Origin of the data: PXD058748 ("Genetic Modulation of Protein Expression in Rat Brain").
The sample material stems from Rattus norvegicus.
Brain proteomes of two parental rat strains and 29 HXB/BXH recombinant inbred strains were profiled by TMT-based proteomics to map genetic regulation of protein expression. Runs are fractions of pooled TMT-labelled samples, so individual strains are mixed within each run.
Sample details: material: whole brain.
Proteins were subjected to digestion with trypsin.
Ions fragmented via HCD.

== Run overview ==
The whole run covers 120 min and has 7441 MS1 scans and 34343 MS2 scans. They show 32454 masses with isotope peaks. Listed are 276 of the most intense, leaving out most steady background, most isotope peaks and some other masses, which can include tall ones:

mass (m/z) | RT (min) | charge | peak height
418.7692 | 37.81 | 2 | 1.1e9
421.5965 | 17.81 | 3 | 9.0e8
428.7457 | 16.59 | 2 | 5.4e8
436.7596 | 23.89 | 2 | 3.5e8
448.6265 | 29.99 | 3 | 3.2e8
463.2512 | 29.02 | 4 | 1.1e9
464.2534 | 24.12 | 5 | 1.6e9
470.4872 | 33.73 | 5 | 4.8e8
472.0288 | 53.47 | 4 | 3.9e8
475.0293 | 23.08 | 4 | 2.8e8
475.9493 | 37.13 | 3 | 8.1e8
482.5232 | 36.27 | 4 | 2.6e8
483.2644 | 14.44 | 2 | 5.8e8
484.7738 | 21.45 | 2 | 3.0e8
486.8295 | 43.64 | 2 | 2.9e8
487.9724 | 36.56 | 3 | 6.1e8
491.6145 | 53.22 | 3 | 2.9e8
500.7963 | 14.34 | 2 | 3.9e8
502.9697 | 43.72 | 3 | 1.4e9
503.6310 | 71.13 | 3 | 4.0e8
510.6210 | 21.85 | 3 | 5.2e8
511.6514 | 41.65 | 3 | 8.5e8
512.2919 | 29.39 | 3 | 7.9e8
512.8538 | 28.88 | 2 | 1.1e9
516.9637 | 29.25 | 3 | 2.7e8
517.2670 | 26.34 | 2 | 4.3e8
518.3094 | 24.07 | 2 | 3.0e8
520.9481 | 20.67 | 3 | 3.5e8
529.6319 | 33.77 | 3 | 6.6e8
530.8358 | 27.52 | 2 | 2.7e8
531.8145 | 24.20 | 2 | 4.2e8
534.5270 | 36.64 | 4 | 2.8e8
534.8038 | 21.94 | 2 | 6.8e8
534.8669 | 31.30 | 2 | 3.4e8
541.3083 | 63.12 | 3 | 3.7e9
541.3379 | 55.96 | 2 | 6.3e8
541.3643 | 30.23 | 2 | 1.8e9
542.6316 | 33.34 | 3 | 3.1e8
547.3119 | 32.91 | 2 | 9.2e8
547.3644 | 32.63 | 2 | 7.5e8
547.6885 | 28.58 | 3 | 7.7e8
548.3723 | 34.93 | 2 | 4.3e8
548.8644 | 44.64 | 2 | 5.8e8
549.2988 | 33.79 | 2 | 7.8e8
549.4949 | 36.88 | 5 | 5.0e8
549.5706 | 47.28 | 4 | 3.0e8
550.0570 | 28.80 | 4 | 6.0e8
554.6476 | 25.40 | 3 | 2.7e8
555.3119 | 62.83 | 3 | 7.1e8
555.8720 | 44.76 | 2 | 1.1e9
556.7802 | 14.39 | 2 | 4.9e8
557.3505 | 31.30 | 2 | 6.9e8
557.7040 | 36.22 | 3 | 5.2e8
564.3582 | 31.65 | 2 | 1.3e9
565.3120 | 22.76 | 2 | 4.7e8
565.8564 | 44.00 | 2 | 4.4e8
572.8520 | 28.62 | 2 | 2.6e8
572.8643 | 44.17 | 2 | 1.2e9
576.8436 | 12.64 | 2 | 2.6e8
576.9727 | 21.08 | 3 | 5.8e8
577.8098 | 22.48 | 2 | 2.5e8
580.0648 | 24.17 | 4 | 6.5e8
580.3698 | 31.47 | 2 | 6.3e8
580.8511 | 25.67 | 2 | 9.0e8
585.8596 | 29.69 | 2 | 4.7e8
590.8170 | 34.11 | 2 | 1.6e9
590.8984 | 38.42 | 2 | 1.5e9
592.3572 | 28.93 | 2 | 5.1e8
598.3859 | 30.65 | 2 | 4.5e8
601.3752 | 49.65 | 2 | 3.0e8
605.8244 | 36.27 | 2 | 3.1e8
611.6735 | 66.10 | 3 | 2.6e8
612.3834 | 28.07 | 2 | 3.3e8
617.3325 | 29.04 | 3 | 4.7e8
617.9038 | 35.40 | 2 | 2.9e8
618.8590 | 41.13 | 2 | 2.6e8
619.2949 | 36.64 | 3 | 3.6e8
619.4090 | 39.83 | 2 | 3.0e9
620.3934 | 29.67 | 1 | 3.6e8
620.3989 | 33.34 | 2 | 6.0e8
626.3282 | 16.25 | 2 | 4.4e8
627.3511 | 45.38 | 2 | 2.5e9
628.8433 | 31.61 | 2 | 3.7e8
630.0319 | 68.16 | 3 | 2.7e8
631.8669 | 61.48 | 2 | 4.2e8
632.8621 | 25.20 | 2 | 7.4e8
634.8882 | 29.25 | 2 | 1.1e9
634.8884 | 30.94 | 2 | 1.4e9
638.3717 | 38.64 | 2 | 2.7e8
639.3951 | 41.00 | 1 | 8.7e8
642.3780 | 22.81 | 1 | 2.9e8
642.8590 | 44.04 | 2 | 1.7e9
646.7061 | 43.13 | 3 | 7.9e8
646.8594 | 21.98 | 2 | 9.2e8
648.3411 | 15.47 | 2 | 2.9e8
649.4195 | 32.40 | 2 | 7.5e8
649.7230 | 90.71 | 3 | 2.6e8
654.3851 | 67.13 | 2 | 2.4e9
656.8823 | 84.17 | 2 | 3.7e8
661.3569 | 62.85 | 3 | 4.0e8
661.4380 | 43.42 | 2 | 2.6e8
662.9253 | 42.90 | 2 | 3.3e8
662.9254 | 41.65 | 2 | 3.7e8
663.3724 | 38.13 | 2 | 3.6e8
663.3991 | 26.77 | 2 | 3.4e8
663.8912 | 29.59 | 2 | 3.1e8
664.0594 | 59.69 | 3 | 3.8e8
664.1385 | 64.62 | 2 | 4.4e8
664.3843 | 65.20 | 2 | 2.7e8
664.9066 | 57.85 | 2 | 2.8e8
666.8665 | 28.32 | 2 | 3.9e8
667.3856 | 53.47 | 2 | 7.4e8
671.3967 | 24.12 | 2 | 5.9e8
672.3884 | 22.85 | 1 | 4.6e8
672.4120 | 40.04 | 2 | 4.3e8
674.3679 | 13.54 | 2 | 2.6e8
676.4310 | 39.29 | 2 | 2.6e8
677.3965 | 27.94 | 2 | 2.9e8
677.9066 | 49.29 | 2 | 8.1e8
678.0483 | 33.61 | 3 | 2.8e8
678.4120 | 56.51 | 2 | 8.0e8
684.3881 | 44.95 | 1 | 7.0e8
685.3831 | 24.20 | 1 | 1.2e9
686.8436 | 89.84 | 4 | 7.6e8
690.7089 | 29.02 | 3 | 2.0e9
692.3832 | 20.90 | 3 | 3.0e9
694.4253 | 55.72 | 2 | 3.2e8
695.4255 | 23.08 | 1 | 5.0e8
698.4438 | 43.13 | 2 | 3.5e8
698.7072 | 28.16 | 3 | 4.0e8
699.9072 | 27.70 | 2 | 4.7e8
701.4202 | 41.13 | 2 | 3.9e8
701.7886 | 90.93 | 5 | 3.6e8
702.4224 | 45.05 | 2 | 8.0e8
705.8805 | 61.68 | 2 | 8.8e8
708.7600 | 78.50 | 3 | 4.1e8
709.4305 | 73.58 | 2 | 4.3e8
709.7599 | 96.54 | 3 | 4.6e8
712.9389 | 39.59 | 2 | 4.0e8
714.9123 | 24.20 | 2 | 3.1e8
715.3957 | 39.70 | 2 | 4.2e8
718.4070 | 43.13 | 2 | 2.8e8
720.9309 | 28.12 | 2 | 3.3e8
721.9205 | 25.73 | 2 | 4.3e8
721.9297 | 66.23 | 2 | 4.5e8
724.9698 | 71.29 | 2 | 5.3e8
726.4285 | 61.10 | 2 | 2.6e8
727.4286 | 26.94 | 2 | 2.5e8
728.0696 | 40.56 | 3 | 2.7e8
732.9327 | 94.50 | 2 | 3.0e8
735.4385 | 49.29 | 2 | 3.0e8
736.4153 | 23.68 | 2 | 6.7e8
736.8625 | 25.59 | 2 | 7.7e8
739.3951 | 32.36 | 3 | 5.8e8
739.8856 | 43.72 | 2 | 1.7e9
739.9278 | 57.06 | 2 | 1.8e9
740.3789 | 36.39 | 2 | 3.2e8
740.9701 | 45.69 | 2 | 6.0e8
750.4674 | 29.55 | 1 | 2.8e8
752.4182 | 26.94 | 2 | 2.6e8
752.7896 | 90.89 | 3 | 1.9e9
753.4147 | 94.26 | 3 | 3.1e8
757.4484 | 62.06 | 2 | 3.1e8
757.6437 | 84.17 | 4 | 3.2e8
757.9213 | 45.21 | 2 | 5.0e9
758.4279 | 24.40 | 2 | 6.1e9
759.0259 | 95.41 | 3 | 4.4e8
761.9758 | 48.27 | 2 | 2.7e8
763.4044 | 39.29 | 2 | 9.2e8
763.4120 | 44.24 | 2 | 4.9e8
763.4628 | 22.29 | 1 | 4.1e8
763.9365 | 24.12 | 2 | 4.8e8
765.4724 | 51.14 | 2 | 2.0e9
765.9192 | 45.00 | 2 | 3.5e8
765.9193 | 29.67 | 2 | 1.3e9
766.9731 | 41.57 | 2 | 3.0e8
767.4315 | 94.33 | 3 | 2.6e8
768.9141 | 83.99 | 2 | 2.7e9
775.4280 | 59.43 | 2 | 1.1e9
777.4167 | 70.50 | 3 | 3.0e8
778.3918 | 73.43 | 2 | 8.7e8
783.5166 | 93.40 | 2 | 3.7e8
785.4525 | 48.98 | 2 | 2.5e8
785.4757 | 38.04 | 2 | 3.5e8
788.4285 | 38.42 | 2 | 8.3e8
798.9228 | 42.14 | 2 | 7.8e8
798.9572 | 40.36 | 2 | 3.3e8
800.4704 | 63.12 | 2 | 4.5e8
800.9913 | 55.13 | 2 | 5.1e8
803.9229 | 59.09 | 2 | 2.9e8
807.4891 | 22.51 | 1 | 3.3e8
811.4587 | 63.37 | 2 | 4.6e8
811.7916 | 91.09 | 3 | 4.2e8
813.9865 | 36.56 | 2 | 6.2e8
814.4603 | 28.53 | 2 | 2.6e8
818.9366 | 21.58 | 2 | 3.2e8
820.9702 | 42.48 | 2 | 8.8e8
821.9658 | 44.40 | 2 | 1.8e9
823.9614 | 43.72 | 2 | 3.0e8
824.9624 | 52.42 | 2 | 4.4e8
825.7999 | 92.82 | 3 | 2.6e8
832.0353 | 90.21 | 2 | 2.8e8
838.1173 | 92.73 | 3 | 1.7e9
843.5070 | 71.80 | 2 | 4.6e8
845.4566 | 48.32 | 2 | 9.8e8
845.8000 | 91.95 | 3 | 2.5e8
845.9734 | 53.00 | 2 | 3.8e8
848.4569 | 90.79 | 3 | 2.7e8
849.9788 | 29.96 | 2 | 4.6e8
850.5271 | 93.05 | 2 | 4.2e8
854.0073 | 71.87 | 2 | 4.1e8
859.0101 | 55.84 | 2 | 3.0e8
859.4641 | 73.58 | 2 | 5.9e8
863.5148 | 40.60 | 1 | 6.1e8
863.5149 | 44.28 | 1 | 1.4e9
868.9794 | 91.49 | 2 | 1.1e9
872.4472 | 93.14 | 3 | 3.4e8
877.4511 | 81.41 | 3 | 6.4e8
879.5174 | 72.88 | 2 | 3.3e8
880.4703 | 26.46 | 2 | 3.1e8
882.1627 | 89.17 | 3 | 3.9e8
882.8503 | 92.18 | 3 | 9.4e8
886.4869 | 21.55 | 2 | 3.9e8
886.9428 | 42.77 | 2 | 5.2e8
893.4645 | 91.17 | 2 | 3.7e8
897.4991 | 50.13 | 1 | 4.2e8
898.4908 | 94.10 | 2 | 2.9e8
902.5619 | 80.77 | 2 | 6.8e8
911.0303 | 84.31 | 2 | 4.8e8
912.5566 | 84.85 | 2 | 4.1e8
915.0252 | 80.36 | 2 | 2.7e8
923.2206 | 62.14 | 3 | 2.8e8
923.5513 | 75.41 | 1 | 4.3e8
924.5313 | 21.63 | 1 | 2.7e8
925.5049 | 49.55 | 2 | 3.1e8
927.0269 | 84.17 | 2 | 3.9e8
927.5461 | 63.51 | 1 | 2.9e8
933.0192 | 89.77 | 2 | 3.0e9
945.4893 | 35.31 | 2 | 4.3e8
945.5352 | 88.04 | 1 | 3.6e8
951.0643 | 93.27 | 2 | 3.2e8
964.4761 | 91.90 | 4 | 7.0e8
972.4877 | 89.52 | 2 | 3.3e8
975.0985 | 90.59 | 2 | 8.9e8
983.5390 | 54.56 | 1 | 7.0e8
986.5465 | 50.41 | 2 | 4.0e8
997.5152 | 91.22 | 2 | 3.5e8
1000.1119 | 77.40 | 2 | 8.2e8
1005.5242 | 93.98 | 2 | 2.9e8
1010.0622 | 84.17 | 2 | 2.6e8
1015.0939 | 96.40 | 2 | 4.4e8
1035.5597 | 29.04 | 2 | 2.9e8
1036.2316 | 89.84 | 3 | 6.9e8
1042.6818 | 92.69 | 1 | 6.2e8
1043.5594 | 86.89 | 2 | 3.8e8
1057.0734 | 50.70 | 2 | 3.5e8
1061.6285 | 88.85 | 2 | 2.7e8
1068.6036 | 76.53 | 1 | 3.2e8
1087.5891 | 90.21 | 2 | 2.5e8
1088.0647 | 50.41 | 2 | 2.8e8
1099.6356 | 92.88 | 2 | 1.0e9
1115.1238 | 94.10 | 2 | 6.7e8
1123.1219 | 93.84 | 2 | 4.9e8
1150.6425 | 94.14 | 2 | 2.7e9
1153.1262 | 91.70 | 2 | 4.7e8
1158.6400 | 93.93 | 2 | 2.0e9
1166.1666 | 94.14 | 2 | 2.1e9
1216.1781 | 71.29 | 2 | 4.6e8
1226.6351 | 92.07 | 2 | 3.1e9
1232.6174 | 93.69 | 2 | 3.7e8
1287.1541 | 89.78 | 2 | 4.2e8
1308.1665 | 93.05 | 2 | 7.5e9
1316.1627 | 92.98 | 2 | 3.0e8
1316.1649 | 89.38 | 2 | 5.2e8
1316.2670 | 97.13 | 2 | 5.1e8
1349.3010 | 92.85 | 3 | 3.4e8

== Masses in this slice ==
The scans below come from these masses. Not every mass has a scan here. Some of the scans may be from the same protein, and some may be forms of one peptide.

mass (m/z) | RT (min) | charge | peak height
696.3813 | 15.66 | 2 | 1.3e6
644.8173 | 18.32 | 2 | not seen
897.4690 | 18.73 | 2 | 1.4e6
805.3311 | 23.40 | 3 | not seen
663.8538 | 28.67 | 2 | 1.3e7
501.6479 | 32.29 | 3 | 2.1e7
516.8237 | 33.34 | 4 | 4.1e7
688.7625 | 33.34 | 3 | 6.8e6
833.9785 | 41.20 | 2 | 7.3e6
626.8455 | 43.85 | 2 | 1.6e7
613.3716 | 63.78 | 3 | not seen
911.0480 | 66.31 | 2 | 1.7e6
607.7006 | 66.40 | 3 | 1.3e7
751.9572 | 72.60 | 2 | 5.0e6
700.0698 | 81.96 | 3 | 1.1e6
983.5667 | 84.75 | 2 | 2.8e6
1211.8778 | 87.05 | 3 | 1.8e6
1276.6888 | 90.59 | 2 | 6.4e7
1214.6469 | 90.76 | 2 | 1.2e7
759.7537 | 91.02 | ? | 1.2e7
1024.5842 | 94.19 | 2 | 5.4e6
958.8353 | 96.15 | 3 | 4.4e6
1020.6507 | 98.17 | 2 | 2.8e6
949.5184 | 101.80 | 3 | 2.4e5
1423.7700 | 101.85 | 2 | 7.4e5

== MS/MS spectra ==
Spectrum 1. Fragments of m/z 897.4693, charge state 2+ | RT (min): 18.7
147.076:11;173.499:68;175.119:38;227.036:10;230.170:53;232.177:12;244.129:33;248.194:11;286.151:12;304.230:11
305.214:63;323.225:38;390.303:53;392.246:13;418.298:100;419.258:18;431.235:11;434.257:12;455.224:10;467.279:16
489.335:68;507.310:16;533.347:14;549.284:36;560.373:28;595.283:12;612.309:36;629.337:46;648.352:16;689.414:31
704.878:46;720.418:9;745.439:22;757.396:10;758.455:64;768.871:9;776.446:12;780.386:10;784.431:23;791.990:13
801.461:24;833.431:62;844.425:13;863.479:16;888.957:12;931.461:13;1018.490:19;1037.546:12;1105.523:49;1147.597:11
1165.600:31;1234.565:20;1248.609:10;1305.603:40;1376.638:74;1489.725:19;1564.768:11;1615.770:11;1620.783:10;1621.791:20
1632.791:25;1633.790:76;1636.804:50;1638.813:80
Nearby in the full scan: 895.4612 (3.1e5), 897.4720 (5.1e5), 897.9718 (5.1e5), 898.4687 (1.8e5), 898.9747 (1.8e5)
Peptide: (tmtpro)-LAAESSSSQPTQQR (0.99)
Protein: Dystrobrevin, alpha (Dtna, A0A8I6AQU5)
Identified fragments:
b1	418.298
y13	1376.638
b2	489.335
cleaved tag	305.214
a1	390.303
y10	1105.523
y5	629.337
y12	1305.603
y1	175.119
y5-NH3	612.309
b9	1165.600
b4	689.414
b3	560.373
y11	1234.565
y9	1018.490
b6	863.479
y7	844.425
y8	931.461
y2-NH3	286.151
b5	776.446
prec-NH3 2+	888.957
b8	1037.546
y3	431.235
b9-H2O	1147.597
y6	757.396
int QPTQ	455.224

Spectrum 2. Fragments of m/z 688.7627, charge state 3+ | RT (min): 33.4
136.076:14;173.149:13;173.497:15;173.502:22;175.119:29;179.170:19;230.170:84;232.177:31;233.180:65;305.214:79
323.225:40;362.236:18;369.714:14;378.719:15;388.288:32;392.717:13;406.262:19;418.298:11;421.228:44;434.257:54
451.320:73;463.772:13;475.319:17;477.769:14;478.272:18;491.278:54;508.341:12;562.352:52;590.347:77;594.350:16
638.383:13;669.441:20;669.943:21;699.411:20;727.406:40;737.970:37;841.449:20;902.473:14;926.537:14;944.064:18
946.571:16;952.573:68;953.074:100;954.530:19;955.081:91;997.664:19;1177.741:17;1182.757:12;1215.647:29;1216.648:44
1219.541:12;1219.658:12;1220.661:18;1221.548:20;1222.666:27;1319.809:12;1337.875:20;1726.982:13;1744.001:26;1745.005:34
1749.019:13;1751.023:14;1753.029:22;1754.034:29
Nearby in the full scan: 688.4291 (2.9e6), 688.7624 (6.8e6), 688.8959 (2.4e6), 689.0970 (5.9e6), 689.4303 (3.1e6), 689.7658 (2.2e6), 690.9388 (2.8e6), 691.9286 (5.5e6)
Peptide: (tmtpro)-EGVHGGLINK(tmtpro)K(tmtpro) (0.99)
Protein: Profilin-1 (Pfn1, P62963)
Identified fragments:
cleaved tag	305.214
b3	590.347
y1	451.320
b2	491.278
b1	434.257
a3	562.352
b6 2+	421.228
b4	727.406
y8 2+	737.970
y7 2+ isotope	669.943
y7	1337.875
y7 2+	669.441
a4	699.411
b6	841.449
y3	997.664
a1	406.262
b7	954.530
b7 2+	477.769
a7	926.537
b5 2+	392.717

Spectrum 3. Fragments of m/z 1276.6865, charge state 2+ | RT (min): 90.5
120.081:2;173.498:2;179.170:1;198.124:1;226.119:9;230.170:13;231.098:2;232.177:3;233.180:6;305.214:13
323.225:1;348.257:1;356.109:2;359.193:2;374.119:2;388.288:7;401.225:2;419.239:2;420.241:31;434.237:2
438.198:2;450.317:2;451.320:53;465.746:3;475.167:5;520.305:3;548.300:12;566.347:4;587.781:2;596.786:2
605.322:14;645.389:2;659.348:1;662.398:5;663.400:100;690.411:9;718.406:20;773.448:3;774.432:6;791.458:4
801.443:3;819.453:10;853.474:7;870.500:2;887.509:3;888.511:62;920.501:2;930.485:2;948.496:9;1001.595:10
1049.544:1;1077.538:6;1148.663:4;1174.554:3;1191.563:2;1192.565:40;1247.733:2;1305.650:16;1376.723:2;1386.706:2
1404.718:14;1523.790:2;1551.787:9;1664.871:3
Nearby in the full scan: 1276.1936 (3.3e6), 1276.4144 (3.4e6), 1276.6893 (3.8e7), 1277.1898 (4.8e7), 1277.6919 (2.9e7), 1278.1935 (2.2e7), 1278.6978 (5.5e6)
Peptide: (tmtpro)-DQGLTEEDIVFLPQPDK(tmtpro) (0.99)
Protein: Prostaglandin-H2 D-isomerase (Ptgds, P22057)
Identified fragments:
y3	663.400
y5	888.511
y1	451.320
b8	1192.565
b1	420.241
b4	718.406
b9	1305.650
b10	1404.718
b3	605.322
cleaved tag	305.214
b2	548.300
y6	1001.595
b5	819.453
b11	1551.787
int PQ	226.119
b6	948.496
a4	690.411
b7	1077.538
y4-NH3	774.432
int TEED	475.167
y4	791.458
y2	566.347
y7	1148.663
b5-H2O	801.443
b12	1664.871
a2	520.305
y4-H2O	773.448
b8-H2O	1174.554
b6-H2O	930.485
y3-H2O	645.389
y5-H2O	870.500
a6	920.501
b10-H2O	1386.706
a10	1376.723
int EED-H2O	356.109
int TE	231.098
int EED	374.119
int PQPD	438.198
a11	1523.790
immonium F	120.081
y8	1247.733
int PQ-CO	198.124
a7	1049.544

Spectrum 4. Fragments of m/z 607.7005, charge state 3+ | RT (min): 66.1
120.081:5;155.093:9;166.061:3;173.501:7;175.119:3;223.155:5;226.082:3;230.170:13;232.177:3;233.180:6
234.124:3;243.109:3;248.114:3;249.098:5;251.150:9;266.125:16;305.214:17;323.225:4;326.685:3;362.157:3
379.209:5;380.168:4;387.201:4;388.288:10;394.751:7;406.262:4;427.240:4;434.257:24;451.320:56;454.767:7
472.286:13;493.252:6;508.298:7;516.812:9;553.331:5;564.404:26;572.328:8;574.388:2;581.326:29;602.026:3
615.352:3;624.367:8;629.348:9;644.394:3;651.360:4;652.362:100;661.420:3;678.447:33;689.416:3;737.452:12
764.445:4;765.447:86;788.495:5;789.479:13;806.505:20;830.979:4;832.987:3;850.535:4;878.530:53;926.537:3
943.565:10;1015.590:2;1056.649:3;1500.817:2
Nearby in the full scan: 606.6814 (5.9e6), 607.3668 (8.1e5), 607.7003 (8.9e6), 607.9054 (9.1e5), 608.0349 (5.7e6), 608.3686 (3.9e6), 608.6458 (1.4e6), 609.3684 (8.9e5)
Peptide: (tmtpro)-EFAILHQNLK(tmtpro) (0.99)
Protein: Sorting nexin-27 (Snx27, Q8K4V4)
Identified fragments:
b3	652.362
b4	765.447
y1	451.320
b5	878.530
y3	678.447
b2	581.326
y2	564.404
b1	434.257
y4	806.505
cleaved tag	305.214
int HQ	266.125
y5 2+	472.286
y4-NH3	789.479
a4	737.452
y5	943.565
int LH	251.150
b8 2+	629.348
b7 2+	572.328
a3	624.367
b6 2+	508.298
int LHQN	493.252
immonium F	120.081
y4-H2O	788.495
a2	553.331
int LH-CO	223.155
int LHQ	379.209
int HQN	380.168
a5	850.535
a1	406.262
y3-NH3	661.420
y6	1056.649
int QN	243.109
prec-NH3 3+	602.026
y5-NH3	926.537
b6	1015.590

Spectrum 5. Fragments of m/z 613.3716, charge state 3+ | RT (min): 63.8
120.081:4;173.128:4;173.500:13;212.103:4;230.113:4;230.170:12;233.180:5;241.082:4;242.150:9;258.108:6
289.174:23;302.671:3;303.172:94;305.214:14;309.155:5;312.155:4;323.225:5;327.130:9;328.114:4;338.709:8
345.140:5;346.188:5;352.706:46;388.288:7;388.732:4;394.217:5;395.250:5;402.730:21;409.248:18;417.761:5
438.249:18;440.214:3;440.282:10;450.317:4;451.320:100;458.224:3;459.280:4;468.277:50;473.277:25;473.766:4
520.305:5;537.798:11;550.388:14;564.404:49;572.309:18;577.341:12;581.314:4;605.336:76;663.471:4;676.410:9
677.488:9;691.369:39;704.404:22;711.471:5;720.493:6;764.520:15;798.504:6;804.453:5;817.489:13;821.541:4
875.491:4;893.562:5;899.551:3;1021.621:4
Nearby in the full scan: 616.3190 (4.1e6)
Peptide: (tmtpro)-YHVLQESLIK(tmtpro) (0.99)
Protein: Myotubularin-related protein 9 (Mtmr9, A6K6G4)
Identified fragments:
y1	451.320
b2 2+	303.172
b2	605.336
b1	468.277
y2	564.404
b3 2+	352.706
b5 2+	473.277
b3	704.404
b7-H2O 2+	572.309
b4 2+	409.248
y4	764.520
cleaved tag	305.214
b4	817.489
a2	577.341
b6 2+	537.798
a1	440.282
y3	677.488
int QES-H2O	327.130
int LQ	242.150
a3	676.410
int QE	258.108
y5	893.562
int QES	345.140
b7 2+	581.314
int QE-CO	230.113
y6	1021.621
int LQES	458.224

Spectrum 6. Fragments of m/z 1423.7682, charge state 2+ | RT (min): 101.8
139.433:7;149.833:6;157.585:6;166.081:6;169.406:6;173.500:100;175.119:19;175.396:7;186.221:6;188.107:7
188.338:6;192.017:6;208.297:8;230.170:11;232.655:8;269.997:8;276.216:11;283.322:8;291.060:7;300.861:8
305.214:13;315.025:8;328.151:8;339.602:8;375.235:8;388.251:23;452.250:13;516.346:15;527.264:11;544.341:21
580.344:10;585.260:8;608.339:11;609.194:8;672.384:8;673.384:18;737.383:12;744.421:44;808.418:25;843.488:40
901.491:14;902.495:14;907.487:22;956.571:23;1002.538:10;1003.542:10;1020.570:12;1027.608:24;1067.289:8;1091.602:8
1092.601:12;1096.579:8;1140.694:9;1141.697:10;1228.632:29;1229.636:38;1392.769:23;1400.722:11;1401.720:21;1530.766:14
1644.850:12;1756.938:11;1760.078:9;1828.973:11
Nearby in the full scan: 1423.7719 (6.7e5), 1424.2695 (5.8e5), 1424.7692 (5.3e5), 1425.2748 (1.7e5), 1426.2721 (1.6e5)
Peptide: (tmtpro)-M(ox)GVEAVLALLEATPETPAC(cam)VVSLR (0.99)
Protein: ATP-dependent 6-phosphofructokinase, platelet type (Pfkp, P47860)
Identified fragments:
b5-CH4SO	744.421
b6-CH4SO	843.488
y11 isotope	1229.636
y11	1228.632
b5	808.418
b8-CH4SO	1027.608
b7-CH4SO	956.571
b6	907.487
b3-CH4SO	544.341
y1	175.119
b4-CH4SO	673.384
y8 isotope	902.495
y8	901.491
b1	452.250
cleaved tag	305.214
b7	1020.570
b4	737.383
b3	608.339
int PAC(cam)VV	527.264
y13	1400.722
y9 isotope	1003.542
b9-CH4SO isotope	1141.697
y9	1002.538
a3	580.344
b9-CH4SO	1140.694
int TPE	328.151
b8	1091.602
y3	375.235

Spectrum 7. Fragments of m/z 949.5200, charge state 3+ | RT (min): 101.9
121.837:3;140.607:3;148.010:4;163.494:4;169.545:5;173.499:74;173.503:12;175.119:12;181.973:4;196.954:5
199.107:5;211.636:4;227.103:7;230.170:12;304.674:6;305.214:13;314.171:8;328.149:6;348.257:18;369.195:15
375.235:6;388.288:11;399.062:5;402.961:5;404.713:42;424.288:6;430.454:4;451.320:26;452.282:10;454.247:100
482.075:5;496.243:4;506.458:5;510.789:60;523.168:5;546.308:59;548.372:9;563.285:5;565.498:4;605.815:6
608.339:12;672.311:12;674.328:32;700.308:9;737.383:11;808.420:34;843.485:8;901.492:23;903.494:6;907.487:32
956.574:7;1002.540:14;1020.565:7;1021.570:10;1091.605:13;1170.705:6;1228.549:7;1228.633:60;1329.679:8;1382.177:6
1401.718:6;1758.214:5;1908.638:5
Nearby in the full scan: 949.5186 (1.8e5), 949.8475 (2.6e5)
Same neutral mass as scan 6, at another charge and at about the same time. Recurring here: scan 6's b6, b7, b8, y1, y3, y8, y9 and y11.
Peptide: (tmtpro)-M(ox)GVEAVLALLEATPETPAC(cam)VVSLR (0.90)
Protein: ATP-dependent 6-phosphofructokinase, platelet type (Pfkp, P47860)
Identified fragments:
y11	1228.633
b5	808.420
b6	907.487
y8	901.492
y9	1002.540
b8	1091.605
cleaved tag	305.214
y1	175.119
b3	608.339
b4	737.383
y12	1329.679
int LEA	314.171
b6-CH4SO	843.485
b7	1020.565
b7-CH4SO	956.574
y11-H2O 2+	605.815
int TPE	328.149
y3	375.235
int PETPA	496.243

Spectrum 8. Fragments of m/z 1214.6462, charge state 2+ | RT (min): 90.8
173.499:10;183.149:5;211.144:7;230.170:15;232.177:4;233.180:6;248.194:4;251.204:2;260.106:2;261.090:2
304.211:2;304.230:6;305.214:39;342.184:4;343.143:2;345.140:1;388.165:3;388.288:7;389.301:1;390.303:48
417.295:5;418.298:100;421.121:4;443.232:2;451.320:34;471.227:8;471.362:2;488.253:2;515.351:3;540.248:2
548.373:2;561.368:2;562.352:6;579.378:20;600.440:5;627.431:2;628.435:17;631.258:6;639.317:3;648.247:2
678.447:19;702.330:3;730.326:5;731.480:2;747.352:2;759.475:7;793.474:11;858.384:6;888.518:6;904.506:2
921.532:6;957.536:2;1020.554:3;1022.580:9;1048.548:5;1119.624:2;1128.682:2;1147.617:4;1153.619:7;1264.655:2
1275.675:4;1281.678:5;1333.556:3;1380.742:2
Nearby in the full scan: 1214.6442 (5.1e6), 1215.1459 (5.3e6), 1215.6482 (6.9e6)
Peptide: (tmtpro)-LPLMEC(cam)VQMTQDVQK(tmtpro) (0.99)
Protein: ATP-dependent 6-phosphofructokinase, platelet type (Pfkp, P47860)
Identified fragments:
b1	418.298
a1	390.303
cleaved tag	305.214
y1	451.320
y2	579.378
y3	678.447
b3	628.435
y4	793.474
y6	1022.580
int PLME	471.227
int PL	211.144
y7	1153.619
b4	759.475
y5	921.532
b5	888.518
y2-NH3	562.352
int PLMEC(cam)	631.258
int PL-CO	183.149
b6	1048.548
a3	600.440
int PLMEC(cam)V	730.326
y8	1281.678
b7	1147.617
b8	1275.675
int MEC(cam)	421.121
int PLM	342.184
b2	515.351
a6	1020.554
int C(cam)VQ	388.165
a4	731.480
y8-NH3	1264.655
y5-NH3	904.506
y2-H2O	561.368
int ME	261.090
int C(cam)V	260.106
a7	1119.624
y9	1380.742
int TQD	345.140

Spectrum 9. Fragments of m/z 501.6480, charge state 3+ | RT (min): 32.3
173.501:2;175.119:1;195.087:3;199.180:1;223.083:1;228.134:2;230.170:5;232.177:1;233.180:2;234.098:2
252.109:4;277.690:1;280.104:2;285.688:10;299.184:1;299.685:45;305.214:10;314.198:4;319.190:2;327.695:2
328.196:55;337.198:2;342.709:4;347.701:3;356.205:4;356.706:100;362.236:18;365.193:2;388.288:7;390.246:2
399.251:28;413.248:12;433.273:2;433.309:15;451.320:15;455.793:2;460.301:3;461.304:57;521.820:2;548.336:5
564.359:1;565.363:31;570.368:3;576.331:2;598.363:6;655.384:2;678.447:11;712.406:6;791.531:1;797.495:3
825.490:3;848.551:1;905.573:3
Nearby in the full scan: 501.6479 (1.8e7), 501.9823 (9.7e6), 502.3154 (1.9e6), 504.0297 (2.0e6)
Peptide: (tmtpro)-GVHGGLINK(tmtpro) (0.90); or (tmtpro)-GVHGGILNK(tmtpro) (0.10)
I/L variants: identical fragment masses.
Protein: Profilin-1 (Pfn1, P62963) (or a close relative)
Identified fragments under the best match:
b5 2+	356.706
b2	461.304
b4 2+	328.196
b3 2+	299.685
y2	565.363
b1	362.236
a2	433.309
y1	451.320
b6 2+	413.248
y3	678.447
cleaved tag	305.214
b5	712.406
b3	598.363
y2-NH3	548.336
int HGG	252.109
a3	570.368
int HG	195.087
a6	797.495
b5-H2O 2+	347.701
y6	905.573
b6	825.490
int IN	228.134
int HGGL	365.193
b4	655.384
b4-H2O 2+	319.190
y7 2+	521.820
y5	848.551
y4	791.531

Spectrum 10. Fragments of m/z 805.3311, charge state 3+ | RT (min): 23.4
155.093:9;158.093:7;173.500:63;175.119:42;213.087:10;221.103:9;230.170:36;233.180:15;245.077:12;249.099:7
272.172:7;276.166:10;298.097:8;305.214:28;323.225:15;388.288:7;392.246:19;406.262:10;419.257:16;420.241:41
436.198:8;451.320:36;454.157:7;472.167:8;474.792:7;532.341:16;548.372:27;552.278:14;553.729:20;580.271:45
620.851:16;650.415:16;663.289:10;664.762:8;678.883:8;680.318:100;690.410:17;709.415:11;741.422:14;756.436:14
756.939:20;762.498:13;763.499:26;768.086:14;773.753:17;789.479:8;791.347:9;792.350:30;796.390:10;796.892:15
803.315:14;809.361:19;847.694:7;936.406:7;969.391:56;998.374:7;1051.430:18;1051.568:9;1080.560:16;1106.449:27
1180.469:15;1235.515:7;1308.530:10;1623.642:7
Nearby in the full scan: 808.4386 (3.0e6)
Peptide: (tmtpro)-DC(cam)PDGSDEQHC(cam)EPFC(cam)TR (0.99)
Protein: Sortilin-related receptor (Sorl1, P0DSP1)
Identified fragments:
y5	680.318
y7	969.391
b2	580.271
y1	175.119
b1	420.241
b4	792.350
cleaved tag	305.214
y8	1106.449
y8 2+	553.729
a1	392.246
y6	809.361
b7	1051.430
b8	1180.469
a2	552.278
b11 2+	803.315
int DE	245.077
int PD	213.087
y2	276.166
b9	1308.530
y5-NH3	663.289
y6-H2O	791.347
y3	436.198
int PDGSD	472.167
int HC(cam)	298.097
y1-NH3	158.093
b6	936.406

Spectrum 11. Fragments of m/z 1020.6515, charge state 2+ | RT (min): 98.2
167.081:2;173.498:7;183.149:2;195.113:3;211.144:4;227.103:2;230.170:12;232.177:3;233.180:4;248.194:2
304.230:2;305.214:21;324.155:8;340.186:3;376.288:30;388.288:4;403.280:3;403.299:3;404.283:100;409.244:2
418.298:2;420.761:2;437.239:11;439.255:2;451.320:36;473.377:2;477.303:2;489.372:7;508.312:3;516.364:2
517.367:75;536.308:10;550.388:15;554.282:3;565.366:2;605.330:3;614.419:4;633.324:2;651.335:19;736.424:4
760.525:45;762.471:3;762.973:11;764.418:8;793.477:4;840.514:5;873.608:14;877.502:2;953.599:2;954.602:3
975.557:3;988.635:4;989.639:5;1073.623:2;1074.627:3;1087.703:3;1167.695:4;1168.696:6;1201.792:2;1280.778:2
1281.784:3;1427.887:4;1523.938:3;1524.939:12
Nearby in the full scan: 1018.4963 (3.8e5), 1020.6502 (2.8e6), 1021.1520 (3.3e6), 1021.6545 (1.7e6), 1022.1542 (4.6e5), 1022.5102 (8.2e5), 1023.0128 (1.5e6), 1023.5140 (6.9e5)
Peptide: (tmtpro)-VLPPELVDLPLVK(tmtpro) (0.99)
Protein: Leucine rich repeats and calponin homology domain containing 1 (Lrch1, F7FCE7)
Identified fragments:
b1	404.283
b2	517.367
y4	760.525
y1	451.320
a1	376.288
cleaved tag	305.214
int PPELVD	651.335
y2	550.388
y5	873.608
int LPPE	437.239
int PPELV	536.308
int PPE	324.155
a2	489.372
b8 isotope	1168.696
b5	840.514
y6 isotope	989.639
y6	988.635
b8	1167.695
b3	614.419
int LP	211.144
int PELVD	554.282
y7	1087.703
y11	1523.938
y11 2+	762.471
b6 isotope	954.602
int PEL	340.186
b9 isotope	1281.784
int PP	195.113
int LP-CO	183.149
b6	953.599
int PE	227.103
b9	1280.778
int PELV	439.255

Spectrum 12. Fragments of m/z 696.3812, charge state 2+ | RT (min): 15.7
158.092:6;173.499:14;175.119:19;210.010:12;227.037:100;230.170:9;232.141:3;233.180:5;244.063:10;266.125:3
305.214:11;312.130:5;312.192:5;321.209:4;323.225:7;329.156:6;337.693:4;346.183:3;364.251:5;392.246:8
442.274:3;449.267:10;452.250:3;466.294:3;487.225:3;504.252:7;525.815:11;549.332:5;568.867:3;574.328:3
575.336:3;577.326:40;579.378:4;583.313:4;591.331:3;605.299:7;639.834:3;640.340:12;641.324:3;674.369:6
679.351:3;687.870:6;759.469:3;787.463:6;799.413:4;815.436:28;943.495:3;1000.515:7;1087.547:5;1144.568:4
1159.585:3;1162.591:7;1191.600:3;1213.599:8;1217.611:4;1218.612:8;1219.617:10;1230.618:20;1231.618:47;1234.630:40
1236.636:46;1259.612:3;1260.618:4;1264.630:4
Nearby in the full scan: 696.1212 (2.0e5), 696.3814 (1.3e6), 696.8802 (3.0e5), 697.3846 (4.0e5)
Peptide: (tmtpro)-SGQPLTGTNGR (0.99)
Protein: Myotubularin-related protein 9 (Mtmr9, A6K6G4)
Identified fragments:
b3	577.326
y8	815.436
y1	175.119
cleaved tag	305.214
b2	449.267
b1	392.246
y5	504.252
y10	1000.515
y6	605.299
y1-NH3	158.092
b5	787.463
prec-NH3 2+	687.870
y3-NH3	329.156
a1	364.251
a3	549.332
int PLT	312.192
y2	232.141
y9	943.495
y3	346.183
a5	759.469
y5-NH3	487.225

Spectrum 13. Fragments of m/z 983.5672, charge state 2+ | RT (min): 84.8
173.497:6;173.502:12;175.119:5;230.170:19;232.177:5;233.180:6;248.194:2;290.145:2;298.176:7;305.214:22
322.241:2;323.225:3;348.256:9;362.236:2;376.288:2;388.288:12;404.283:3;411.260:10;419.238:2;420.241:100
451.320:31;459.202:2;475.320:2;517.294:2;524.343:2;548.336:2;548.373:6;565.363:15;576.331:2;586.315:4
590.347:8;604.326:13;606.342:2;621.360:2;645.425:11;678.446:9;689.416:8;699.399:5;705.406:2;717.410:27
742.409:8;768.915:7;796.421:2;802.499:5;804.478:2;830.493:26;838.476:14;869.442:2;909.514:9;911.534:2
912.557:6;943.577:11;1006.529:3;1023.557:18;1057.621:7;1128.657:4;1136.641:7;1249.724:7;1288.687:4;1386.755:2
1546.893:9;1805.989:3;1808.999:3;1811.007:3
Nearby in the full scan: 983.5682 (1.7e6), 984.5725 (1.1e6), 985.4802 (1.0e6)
Peptide: (tmtpro)-DPSLLINAC(cam)LNK(tmtpro) (0.99)
Protein: WD repeat domain 13 (Wdr13, G3V6Q3)
Identified fragments:
b1	420.241
y1	451.320
b4	717.410
b5	830.493
cleaved tag	305.214
y6	1023.557
y2	565.363
y4	838.476
b3	604.326
b6	943.577
int PSLL	411.260
y5	909.514
y11	1546.893
y3	678.446
a4	689.416
y8	1249.724
b7	1057.621
y7	1136.641
int PSL	298.176
b4-H2O	699.399
a5	802.499
b8	1128.657
b9	1288.687
b3-H2O	586.315
y6-NH3	1006.529
int PSLLI	524.343
a3	576.331
int INAC(cam)	459.202
y2-NH3	548.336
b2	517.294

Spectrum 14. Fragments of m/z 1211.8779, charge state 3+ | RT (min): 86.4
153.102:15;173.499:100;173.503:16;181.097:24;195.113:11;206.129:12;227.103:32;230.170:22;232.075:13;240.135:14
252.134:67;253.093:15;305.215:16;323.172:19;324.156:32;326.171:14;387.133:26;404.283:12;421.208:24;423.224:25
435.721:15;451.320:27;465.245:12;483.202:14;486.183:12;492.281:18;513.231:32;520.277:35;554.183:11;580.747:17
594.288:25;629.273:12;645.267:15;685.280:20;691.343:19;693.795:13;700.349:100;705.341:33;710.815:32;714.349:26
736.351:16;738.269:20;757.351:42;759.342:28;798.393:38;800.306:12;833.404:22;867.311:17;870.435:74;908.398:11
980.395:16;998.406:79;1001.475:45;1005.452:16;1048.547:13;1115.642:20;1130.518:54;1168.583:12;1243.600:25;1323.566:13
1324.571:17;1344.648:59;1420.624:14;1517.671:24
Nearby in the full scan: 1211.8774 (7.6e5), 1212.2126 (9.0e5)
Peptide: (tmtpro)-C(cam)EYLMELM(ox)TPAAC(cam)PEPPPEVPTDGDHDEL (0.98)
Protein: Glucosidase 2 subunit beta (Prkcsh, F7EM53)
Identified fragments:
y9	998.406
b4	870.435
b6	1130.518
b5	1001.475
b3	757.351
int PPPEV	520.277
y13 2+	710.815
int PEP	324.156
y4	513.231
y14 2+	759.342
int C(cam)PE	387.133
b7	1243.600
int PPEV	423.224
b2	594.288
y14	1517.671
int PEPP	421.208
y6	685.280
y12 isotope	1324.571
cleaved tag	305.215
y9-H2O	980.395
y13	1420.624
int PEV	326.171
int PAA	240.135
y12	1323.566
int PTDGD	486.183
y7	800.306
b1	465.245

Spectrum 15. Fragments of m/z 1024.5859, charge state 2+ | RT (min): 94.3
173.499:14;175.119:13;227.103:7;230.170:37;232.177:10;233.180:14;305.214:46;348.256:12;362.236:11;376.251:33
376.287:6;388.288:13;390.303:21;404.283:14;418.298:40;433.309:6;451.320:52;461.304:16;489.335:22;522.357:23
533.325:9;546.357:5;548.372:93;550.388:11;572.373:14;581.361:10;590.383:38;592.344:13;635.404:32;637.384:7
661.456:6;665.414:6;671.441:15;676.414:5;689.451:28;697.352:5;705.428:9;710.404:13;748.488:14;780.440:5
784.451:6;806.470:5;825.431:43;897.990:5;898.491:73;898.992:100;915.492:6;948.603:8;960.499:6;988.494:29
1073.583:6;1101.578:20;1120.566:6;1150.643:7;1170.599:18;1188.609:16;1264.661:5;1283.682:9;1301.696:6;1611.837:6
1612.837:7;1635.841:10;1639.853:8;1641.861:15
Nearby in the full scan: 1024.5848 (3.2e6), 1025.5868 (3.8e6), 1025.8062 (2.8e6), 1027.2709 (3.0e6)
Peptide: (tmtpro)-GVMLTTTFLDDVK(tmtpro) (0.90)
Protein: Complement component C9 (C9, Q62930)
Identified fragments:
y1	451.320
cleaved tag	305.214
b2	461.304
b3	592.344
b1	362.236
y2	550.388
b4	705.428
y3	665.414
a2	433.309
b5	806.470
y4	780.440

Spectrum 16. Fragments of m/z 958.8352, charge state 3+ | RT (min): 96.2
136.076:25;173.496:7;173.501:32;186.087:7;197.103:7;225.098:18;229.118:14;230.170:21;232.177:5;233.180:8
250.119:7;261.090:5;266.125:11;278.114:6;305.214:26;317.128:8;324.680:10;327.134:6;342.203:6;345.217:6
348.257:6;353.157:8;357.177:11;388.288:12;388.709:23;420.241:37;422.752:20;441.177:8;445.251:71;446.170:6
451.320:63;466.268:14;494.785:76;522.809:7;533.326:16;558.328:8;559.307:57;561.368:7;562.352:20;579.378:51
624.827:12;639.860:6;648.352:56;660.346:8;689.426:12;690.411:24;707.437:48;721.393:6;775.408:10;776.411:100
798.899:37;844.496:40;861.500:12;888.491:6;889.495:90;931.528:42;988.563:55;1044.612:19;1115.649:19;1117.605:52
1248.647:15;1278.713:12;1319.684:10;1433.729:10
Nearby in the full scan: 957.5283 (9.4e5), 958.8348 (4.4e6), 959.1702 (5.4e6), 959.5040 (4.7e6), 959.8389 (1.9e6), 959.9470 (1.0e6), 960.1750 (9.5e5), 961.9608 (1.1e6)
Peptide: (tmtpro)-DLDQLVEMANYYALSHQQK(tmtpro) (0.99)
Protein: Sodium/calcium exchanger 3 (Slc8a3, P70549)
Identified fragments:
b4	776.411
b5	889.495
y1	451.320
b3	648.352
b6	988.563
b7	1117.605
y2	579.378
y3	707.437
y5	931.528
y4	844.496
b1	420.241
cleaved tag	305.214
immonium Y	136.076
y3-NH3	690.411
y2-NH3	562.352
y4 2+	422.752
y7	1115.649
y6	1044.612
int SH	225.098
b2	533.326
b8	1248.647
y5 2+	466.268
int LD	229.118
a5	861.500
y8	1278.713
y3-H2O	689.426
int HQ	266.125
int LDQ	357.177
b9	1319.684
b10	1433.729
int MAN	317.128
int SHQ	353.157
y7 2+	558.328
int NYY	441.177
y2-H2O	561.368
int NY-CO	250.119
y6 2+	522.809
int AN	186.087
int SH-CO	197.103
int EMAN	446.170
int LVE	342.203
int NY	278.114
int YY	327.134
y9 2+	721.393
y8 2+	639.860
int EM	261.090

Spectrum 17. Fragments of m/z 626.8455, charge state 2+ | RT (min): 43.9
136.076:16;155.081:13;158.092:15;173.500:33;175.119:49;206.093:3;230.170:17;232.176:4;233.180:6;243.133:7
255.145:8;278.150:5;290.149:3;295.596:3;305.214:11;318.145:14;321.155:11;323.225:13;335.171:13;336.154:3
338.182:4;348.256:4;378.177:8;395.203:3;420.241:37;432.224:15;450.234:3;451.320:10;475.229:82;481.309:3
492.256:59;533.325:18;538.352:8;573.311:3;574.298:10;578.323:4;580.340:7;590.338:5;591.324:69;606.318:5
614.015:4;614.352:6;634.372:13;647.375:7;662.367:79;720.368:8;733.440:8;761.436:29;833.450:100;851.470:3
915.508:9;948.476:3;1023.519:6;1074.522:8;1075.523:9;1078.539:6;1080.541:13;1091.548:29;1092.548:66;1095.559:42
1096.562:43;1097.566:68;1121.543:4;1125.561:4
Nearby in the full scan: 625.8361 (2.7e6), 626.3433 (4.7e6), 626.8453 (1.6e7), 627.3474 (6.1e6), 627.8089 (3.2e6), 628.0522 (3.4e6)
Peptide: (tmtpro)-DLEVPGYR (0.99)
Protein: Plexin-A4 (Plxna4, D3ZES7)
Identified fragments:
y7	833.450
y4-NH3	475.229
b3	662.367
y5	591.324
y4	492.256
y1	175.119
b1	420.241
b4	761.436
b2	533.325
immonium Y	136.076
y1-NH3	158.092
int PGY	318.145
a3	634.372
int PG	155.081
cleaved tag	305.214
y2-NH3	321.155
y5-NH3	574.298
b6	915.508
y6	720.368
y3-NH3	378.177
a4	733.440
int LE	243.133
y2	338.182
y3	395.203

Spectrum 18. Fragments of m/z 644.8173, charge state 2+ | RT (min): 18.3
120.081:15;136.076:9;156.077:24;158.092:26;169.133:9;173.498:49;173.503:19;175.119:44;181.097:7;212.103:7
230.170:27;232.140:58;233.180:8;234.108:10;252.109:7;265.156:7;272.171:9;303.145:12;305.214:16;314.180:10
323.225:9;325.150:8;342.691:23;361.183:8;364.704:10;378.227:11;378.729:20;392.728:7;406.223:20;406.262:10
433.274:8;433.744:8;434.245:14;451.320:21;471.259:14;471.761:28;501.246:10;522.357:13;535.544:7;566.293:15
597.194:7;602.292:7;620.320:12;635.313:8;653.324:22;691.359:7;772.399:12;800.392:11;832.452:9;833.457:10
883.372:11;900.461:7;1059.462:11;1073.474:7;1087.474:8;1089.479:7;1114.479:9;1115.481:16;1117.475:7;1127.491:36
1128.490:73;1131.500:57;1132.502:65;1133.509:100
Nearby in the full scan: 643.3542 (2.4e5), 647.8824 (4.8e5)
Peptide: (tmtpro)-TC(cam)SFQEGR (0.99)
Protein: Plexin-A4 (Plxna4, D3ZES7)
Identified fragments:
y2	232.140
y1	175.119
y1-NH3	158.092
b3	653.324
cleaved tag	305.214
immonium F	120.081
b2	566.293
a4	772.399
y7	883.372
b4	800.392
b1	406.262
b3-H2O	635.313
y3	361.183

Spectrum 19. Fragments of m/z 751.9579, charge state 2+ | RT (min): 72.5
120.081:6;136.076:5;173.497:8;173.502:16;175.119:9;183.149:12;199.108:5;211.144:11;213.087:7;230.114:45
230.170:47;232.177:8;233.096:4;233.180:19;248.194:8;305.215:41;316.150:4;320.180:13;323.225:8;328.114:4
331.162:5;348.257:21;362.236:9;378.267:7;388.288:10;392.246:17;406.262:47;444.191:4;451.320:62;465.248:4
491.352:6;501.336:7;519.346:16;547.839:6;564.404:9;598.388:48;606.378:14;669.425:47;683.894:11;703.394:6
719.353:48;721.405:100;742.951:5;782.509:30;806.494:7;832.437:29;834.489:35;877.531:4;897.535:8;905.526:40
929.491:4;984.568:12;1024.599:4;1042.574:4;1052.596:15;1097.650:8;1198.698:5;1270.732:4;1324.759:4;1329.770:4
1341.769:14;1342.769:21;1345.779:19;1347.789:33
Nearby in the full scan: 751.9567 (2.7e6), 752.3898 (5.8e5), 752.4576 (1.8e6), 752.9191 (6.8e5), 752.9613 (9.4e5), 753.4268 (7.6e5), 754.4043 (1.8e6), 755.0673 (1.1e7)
Peptide: (tmtpro)-TLSDIAFK(tmtpro) (0.99)
Protein: Guanine nucleotide exchange factor DBS (Mcf2l, Q63406)
Identified fragments:
b4	721.405
y1	451.320
y2	598.388
b1	406.262
y3	669.425
cleaved tag	305.215
b6	905.526
b5	834.489
y4	782.509
b2	519.346
b7	1052.596
b3	606.378
y6	984.568
y7	1097.650
y5	897.535
b2-H2O	501.336
a5	806.494
a1	378.267
b4-H2O	703.394
a2	491.352
immonium F	120.081
prec-H2O 2+	742.951
a6	877.531
a7	1024.599
int LSD	316.150

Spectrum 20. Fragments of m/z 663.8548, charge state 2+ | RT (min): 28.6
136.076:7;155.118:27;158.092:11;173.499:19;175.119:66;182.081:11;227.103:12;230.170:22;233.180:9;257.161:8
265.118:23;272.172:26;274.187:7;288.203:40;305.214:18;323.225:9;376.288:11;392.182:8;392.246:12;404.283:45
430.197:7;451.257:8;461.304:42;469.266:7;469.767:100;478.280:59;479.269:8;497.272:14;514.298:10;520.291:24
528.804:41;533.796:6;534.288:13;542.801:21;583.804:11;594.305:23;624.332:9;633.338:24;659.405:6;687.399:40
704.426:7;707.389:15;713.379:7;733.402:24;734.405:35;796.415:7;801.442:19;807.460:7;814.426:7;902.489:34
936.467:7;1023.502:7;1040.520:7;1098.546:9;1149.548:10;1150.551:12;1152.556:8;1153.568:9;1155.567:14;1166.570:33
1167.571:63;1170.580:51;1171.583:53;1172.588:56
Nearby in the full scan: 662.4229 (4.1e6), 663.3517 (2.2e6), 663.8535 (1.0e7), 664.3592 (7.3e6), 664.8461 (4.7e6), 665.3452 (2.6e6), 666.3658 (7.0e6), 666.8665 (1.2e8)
Peptide: (tmtpro)-SSDIVSC(cam)VR (0.90)
Protein: GTPase activating protein and VPS9 domains 1 (Gapvd1, A0A8I5Y674)
Identified fragments:
y1	175.119
y6	733.402
b3	594.305
cleaved tag	305.214
b4	707.389
b1	392.246
y1-NH3	158.092
y2-NH3	257.161
y2	274.187

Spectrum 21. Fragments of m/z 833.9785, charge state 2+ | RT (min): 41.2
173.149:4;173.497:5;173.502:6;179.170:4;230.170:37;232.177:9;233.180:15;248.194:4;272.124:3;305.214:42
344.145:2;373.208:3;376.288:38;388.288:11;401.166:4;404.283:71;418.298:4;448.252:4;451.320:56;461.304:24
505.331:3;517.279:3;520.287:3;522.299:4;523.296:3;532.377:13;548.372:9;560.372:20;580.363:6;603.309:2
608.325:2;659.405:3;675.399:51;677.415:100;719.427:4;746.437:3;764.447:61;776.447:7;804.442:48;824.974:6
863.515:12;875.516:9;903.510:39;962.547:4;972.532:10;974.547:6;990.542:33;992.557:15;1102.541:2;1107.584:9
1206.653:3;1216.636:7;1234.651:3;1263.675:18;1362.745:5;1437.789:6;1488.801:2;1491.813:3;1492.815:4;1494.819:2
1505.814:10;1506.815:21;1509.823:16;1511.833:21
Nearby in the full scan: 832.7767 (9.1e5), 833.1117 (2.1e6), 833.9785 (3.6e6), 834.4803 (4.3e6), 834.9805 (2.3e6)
Peptide: (tmtpro)-VGVDEVSPEK(tmtpro) (0.99)
Protein: Complement component C9 (C9, Q62930)
Identified fragments:
y3	677.415
b1	404.283
y4	764.447
y1	451.320
b4	675.399
b5	804.442
cleaved tag	305.214
b6	903.510
a1	376.288
b7	990.542
b2	461.304
b3	560.372
y9	1263.675
y6	992.557
a3	532.377
y5	863.515
b7-H2O	972.532
y7	1107.584
a6	875.516
a5	776.447
b9	1216.636
prec-H2O 2+	824.974
y2	580.363
y6-H2O	974.547
a7	962.547
int GVDE	401.166
y8	1206.653
y3-H2O	659.405
int GVD	272.124
y4-H2O	746.437
int VDE	344.145

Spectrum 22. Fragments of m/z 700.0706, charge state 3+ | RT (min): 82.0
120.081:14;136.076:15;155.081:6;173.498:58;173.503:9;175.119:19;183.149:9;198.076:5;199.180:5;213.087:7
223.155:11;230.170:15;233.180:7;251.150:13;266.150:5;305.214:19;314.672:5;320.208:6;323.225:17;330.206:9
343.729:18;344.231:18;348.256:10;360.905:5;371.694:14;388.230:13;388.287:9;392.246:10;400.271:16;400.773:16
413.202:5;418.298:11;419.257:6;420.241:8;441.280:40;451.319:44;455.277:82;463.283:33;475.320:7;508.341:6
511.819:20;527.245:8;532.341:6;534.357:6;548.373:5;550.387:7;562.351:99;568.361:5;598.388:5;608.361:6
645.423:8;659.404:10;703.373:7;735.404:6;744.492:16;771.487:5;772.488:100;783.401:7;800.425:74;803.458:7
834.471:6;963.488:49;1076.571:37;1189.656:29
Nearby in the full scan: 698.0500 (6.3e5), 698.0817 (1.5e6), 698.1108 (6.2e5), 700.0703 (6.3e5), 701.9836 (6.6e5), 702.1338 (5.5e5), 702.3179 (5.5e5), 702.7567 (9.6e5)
Peptide: (tmtpro)-SAVPLHLIYPSVENVR (0.99)
Protein: Tyrosyl-DNA phosphodiesterase 1 (Tdp1, Q4G056)
Identified fragments:
b5	772.488
b3	562.351
b6 2+	455.277
y7	800.425
y8	963.488
y9	1076.571
b2	463.283
y10	1189.656
b7 2+	511.819
cleaved tag	305.214
y1	175.119
a5	744.492
immonium Y	136.076
int LH	251.150
y3	388.230
int LH-CO	223.155
b1	392.246
b4	659.404
int PSVEN	527.245
y6	703.373
y7-NH3	783.401
a3	534.357
b8 2+	568.361
int PSVE	413.202

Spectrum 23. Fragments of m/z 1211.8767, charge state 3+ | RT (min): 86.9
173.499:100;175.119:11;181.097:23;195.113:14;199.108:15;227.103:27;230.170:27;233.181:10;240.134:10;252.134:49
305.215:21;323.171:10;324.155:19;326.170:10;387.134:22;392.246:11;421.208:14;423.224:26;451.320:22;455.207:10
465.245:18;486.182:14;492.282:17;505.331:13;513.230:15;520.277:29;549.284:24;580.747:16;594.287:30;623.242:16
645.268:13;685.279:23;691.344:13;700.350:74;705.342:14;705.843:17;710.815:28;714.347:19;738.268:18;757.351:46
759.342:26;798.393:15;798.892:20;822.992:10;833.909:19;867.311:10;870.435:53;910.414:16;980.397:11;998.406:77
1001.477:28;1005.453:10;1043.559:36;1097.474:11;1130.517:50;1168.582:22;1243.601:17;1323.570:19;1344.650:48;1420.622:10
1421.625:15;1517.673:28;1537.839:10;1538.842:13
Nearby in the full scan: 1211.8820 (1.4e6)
Same precursor as scan 14. Shared peaks include scan 14's y4, y6, y9, y12, y13, y13 2+, y14 and y14 2+.
Peptide: (tmtpro)-C(cam)EYLMELM(ox)TPAAC(cam)PEPPPEVPTDGDHDEL (0.98)
Protein: Glucosidase 2 subunit beta (Prkcsh, F7EM53)
Identified fragments:
y9	998.406
b4	870.435
b6	1130.517
b3	757.351
b2	594.287
int PPPEV	520.277
y13 2+	710.815
b5	1001.477
y14	1517.673
int PPEV	423.224
y14 2+	759.342
y6	685.279
int C(cam)PE	387.134
cleaved tag	305.215
int PEP	324.155
y12	1323.570
b1	465.245
b7	1243.601
int PTDGDH	623.242
y13 isotope	1421.625
y4	513.230
int PEPP	421.208
int PTDGD	486.182
y9-H2O	980.397
y10	1097.474
int PEV	326.170
int PAA	240.134
y13	1420.622

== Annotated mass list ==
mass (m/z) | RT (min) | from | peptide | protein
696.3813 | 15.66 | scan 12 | (tmtpro)-SGQPLTGTNGR | Mtmr9
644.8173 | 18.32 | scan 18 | (tmtpro)-TC(cam)SFQEGR | Plxna4
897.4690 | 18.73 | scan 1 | (tmtpro)-LAAESSSSQPTQQR | Dtna
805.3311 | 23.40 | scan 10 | (tmtpro)-DC(cam)PDGSDEQHC(cam)EPFC(cam)TR | Sorl1
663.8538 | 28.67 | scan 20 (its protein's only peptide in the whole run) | (tmtpro)-SSDIVSC(cam)VR | Gapvd1 (rests on one peptide)
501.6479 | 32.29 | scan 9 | (tmtpro)-GVHGGLINK(tmtpro) | Pfn1 (or a close relative)
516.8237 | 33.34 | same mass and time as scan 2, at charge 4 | (tmtpro)-EGVHGGLINK(tmtpro)K(tmtpro) | Pfn1
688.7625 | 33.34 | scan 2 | (tmtpro)-EGVHGGLINK(tmtpro)K(tmtpro) | Pfn1
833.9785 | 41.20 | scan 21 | (tmtpro)-VGVDEVSPEK(tmtpro) | C9
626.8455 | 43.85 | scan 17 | (tmtpro)-DLEVPGYR | Plxna4
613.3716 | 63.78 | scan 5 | (tmtpro)-YHVLQESLIK(tmtpro) | Mtmr9
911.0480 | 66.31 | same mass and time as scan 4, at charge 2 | (tmtpro)-EFAILHQNLK(tmtpro) | Snx27
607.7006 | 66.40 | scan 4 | (tmtpro)-EFAILHQNLK(tmtpro) | Snx27
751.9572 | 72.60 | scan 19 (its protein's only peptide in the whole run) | (tmtpro)-TLSDIAFK(tmtpro) | Mcf2l (rests on one peptide)
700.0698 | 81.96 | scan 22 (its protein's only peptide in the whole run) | (tmtpro)-SAVPLHLIYPSVENVR | Tdp1 (rests on one peptide)
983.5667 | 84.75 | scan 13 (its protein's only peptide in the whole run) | (tmtpro)-DPSLLINAC(cam)LNK(tmtpro) | Wdr13 (rests on one peptide)
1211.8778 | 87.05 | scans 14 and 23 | (tmtpro)-C(cam)EYLMELM(ox)TPAAC(cam)PEPPPEVPTDGDHDEL | Prkcsh
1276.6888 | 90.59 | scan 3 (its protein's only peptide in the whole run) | (tmtpro)-DQGLTEEDIVFLPQPDK(tmtpro) | Ptgds (rests on one peptide)
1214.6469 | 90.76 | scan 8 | (tmtpro)-LPLMEC(cam)VQMTQDVQK(tmtpro) | Pfkp
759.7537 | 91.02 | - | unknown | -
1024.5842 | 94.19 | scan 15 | (tmtpro)-GVMLTTTFLDDVK(tmtpro) | C9
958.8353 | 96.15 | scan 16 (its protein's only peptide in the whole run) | (tmtpro)-DLDQLVEMANYYALSHQQK(tmtpro) | Slc8a3 (rests on one peptide)
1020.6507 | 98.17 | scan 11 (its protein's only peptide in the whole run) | (tmtpro)-VLPPELVDLPLVK(tmtpro) | Lrch1 (rests on one peptide)
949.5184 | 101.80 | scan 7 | (tmtpro)-M(ox)GVEAVLALLEATPETPAC(cam)VVSLR | Pfkp
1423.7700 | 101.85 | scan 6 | (tmtpro)-M(ox)GVEAVLALLEATPETPAC(cam)VVSLR | Pfkp

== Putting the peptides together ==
- Scans 2 and 9: 2 peptides of Profilin-1 (Pfn1, P62963). These scans cover residues 117-127 of its 140 residues. 1 of the peptides could also come from a close relative.
- Scans 5 and 12: 2 peptides of Myotubularin-related protein 9 (Mtmr9, A6K6G4). These scans cover residues 202-212 and 271-280 of its 549 residues.
- Scans 6, 7 and 8: 2 peptides of ATP-dependent 6-phosphofructokinase, platelet type (Pfkp, P47860). These scans cover residues 325-348 and 355-369 of its 788 residues.
- Scans 15 and 21: 2 peptides of Complement component C9 (C9, Q62930). These scans cover residues 251-260 and 314-326 of its 554 residues.
- Scans 17 and 18: 2 peptides of Plexin-A4 (Plxna4, D3ZES7). These scans cover residues 686-693 and 1336-1343 of its 1893 residues.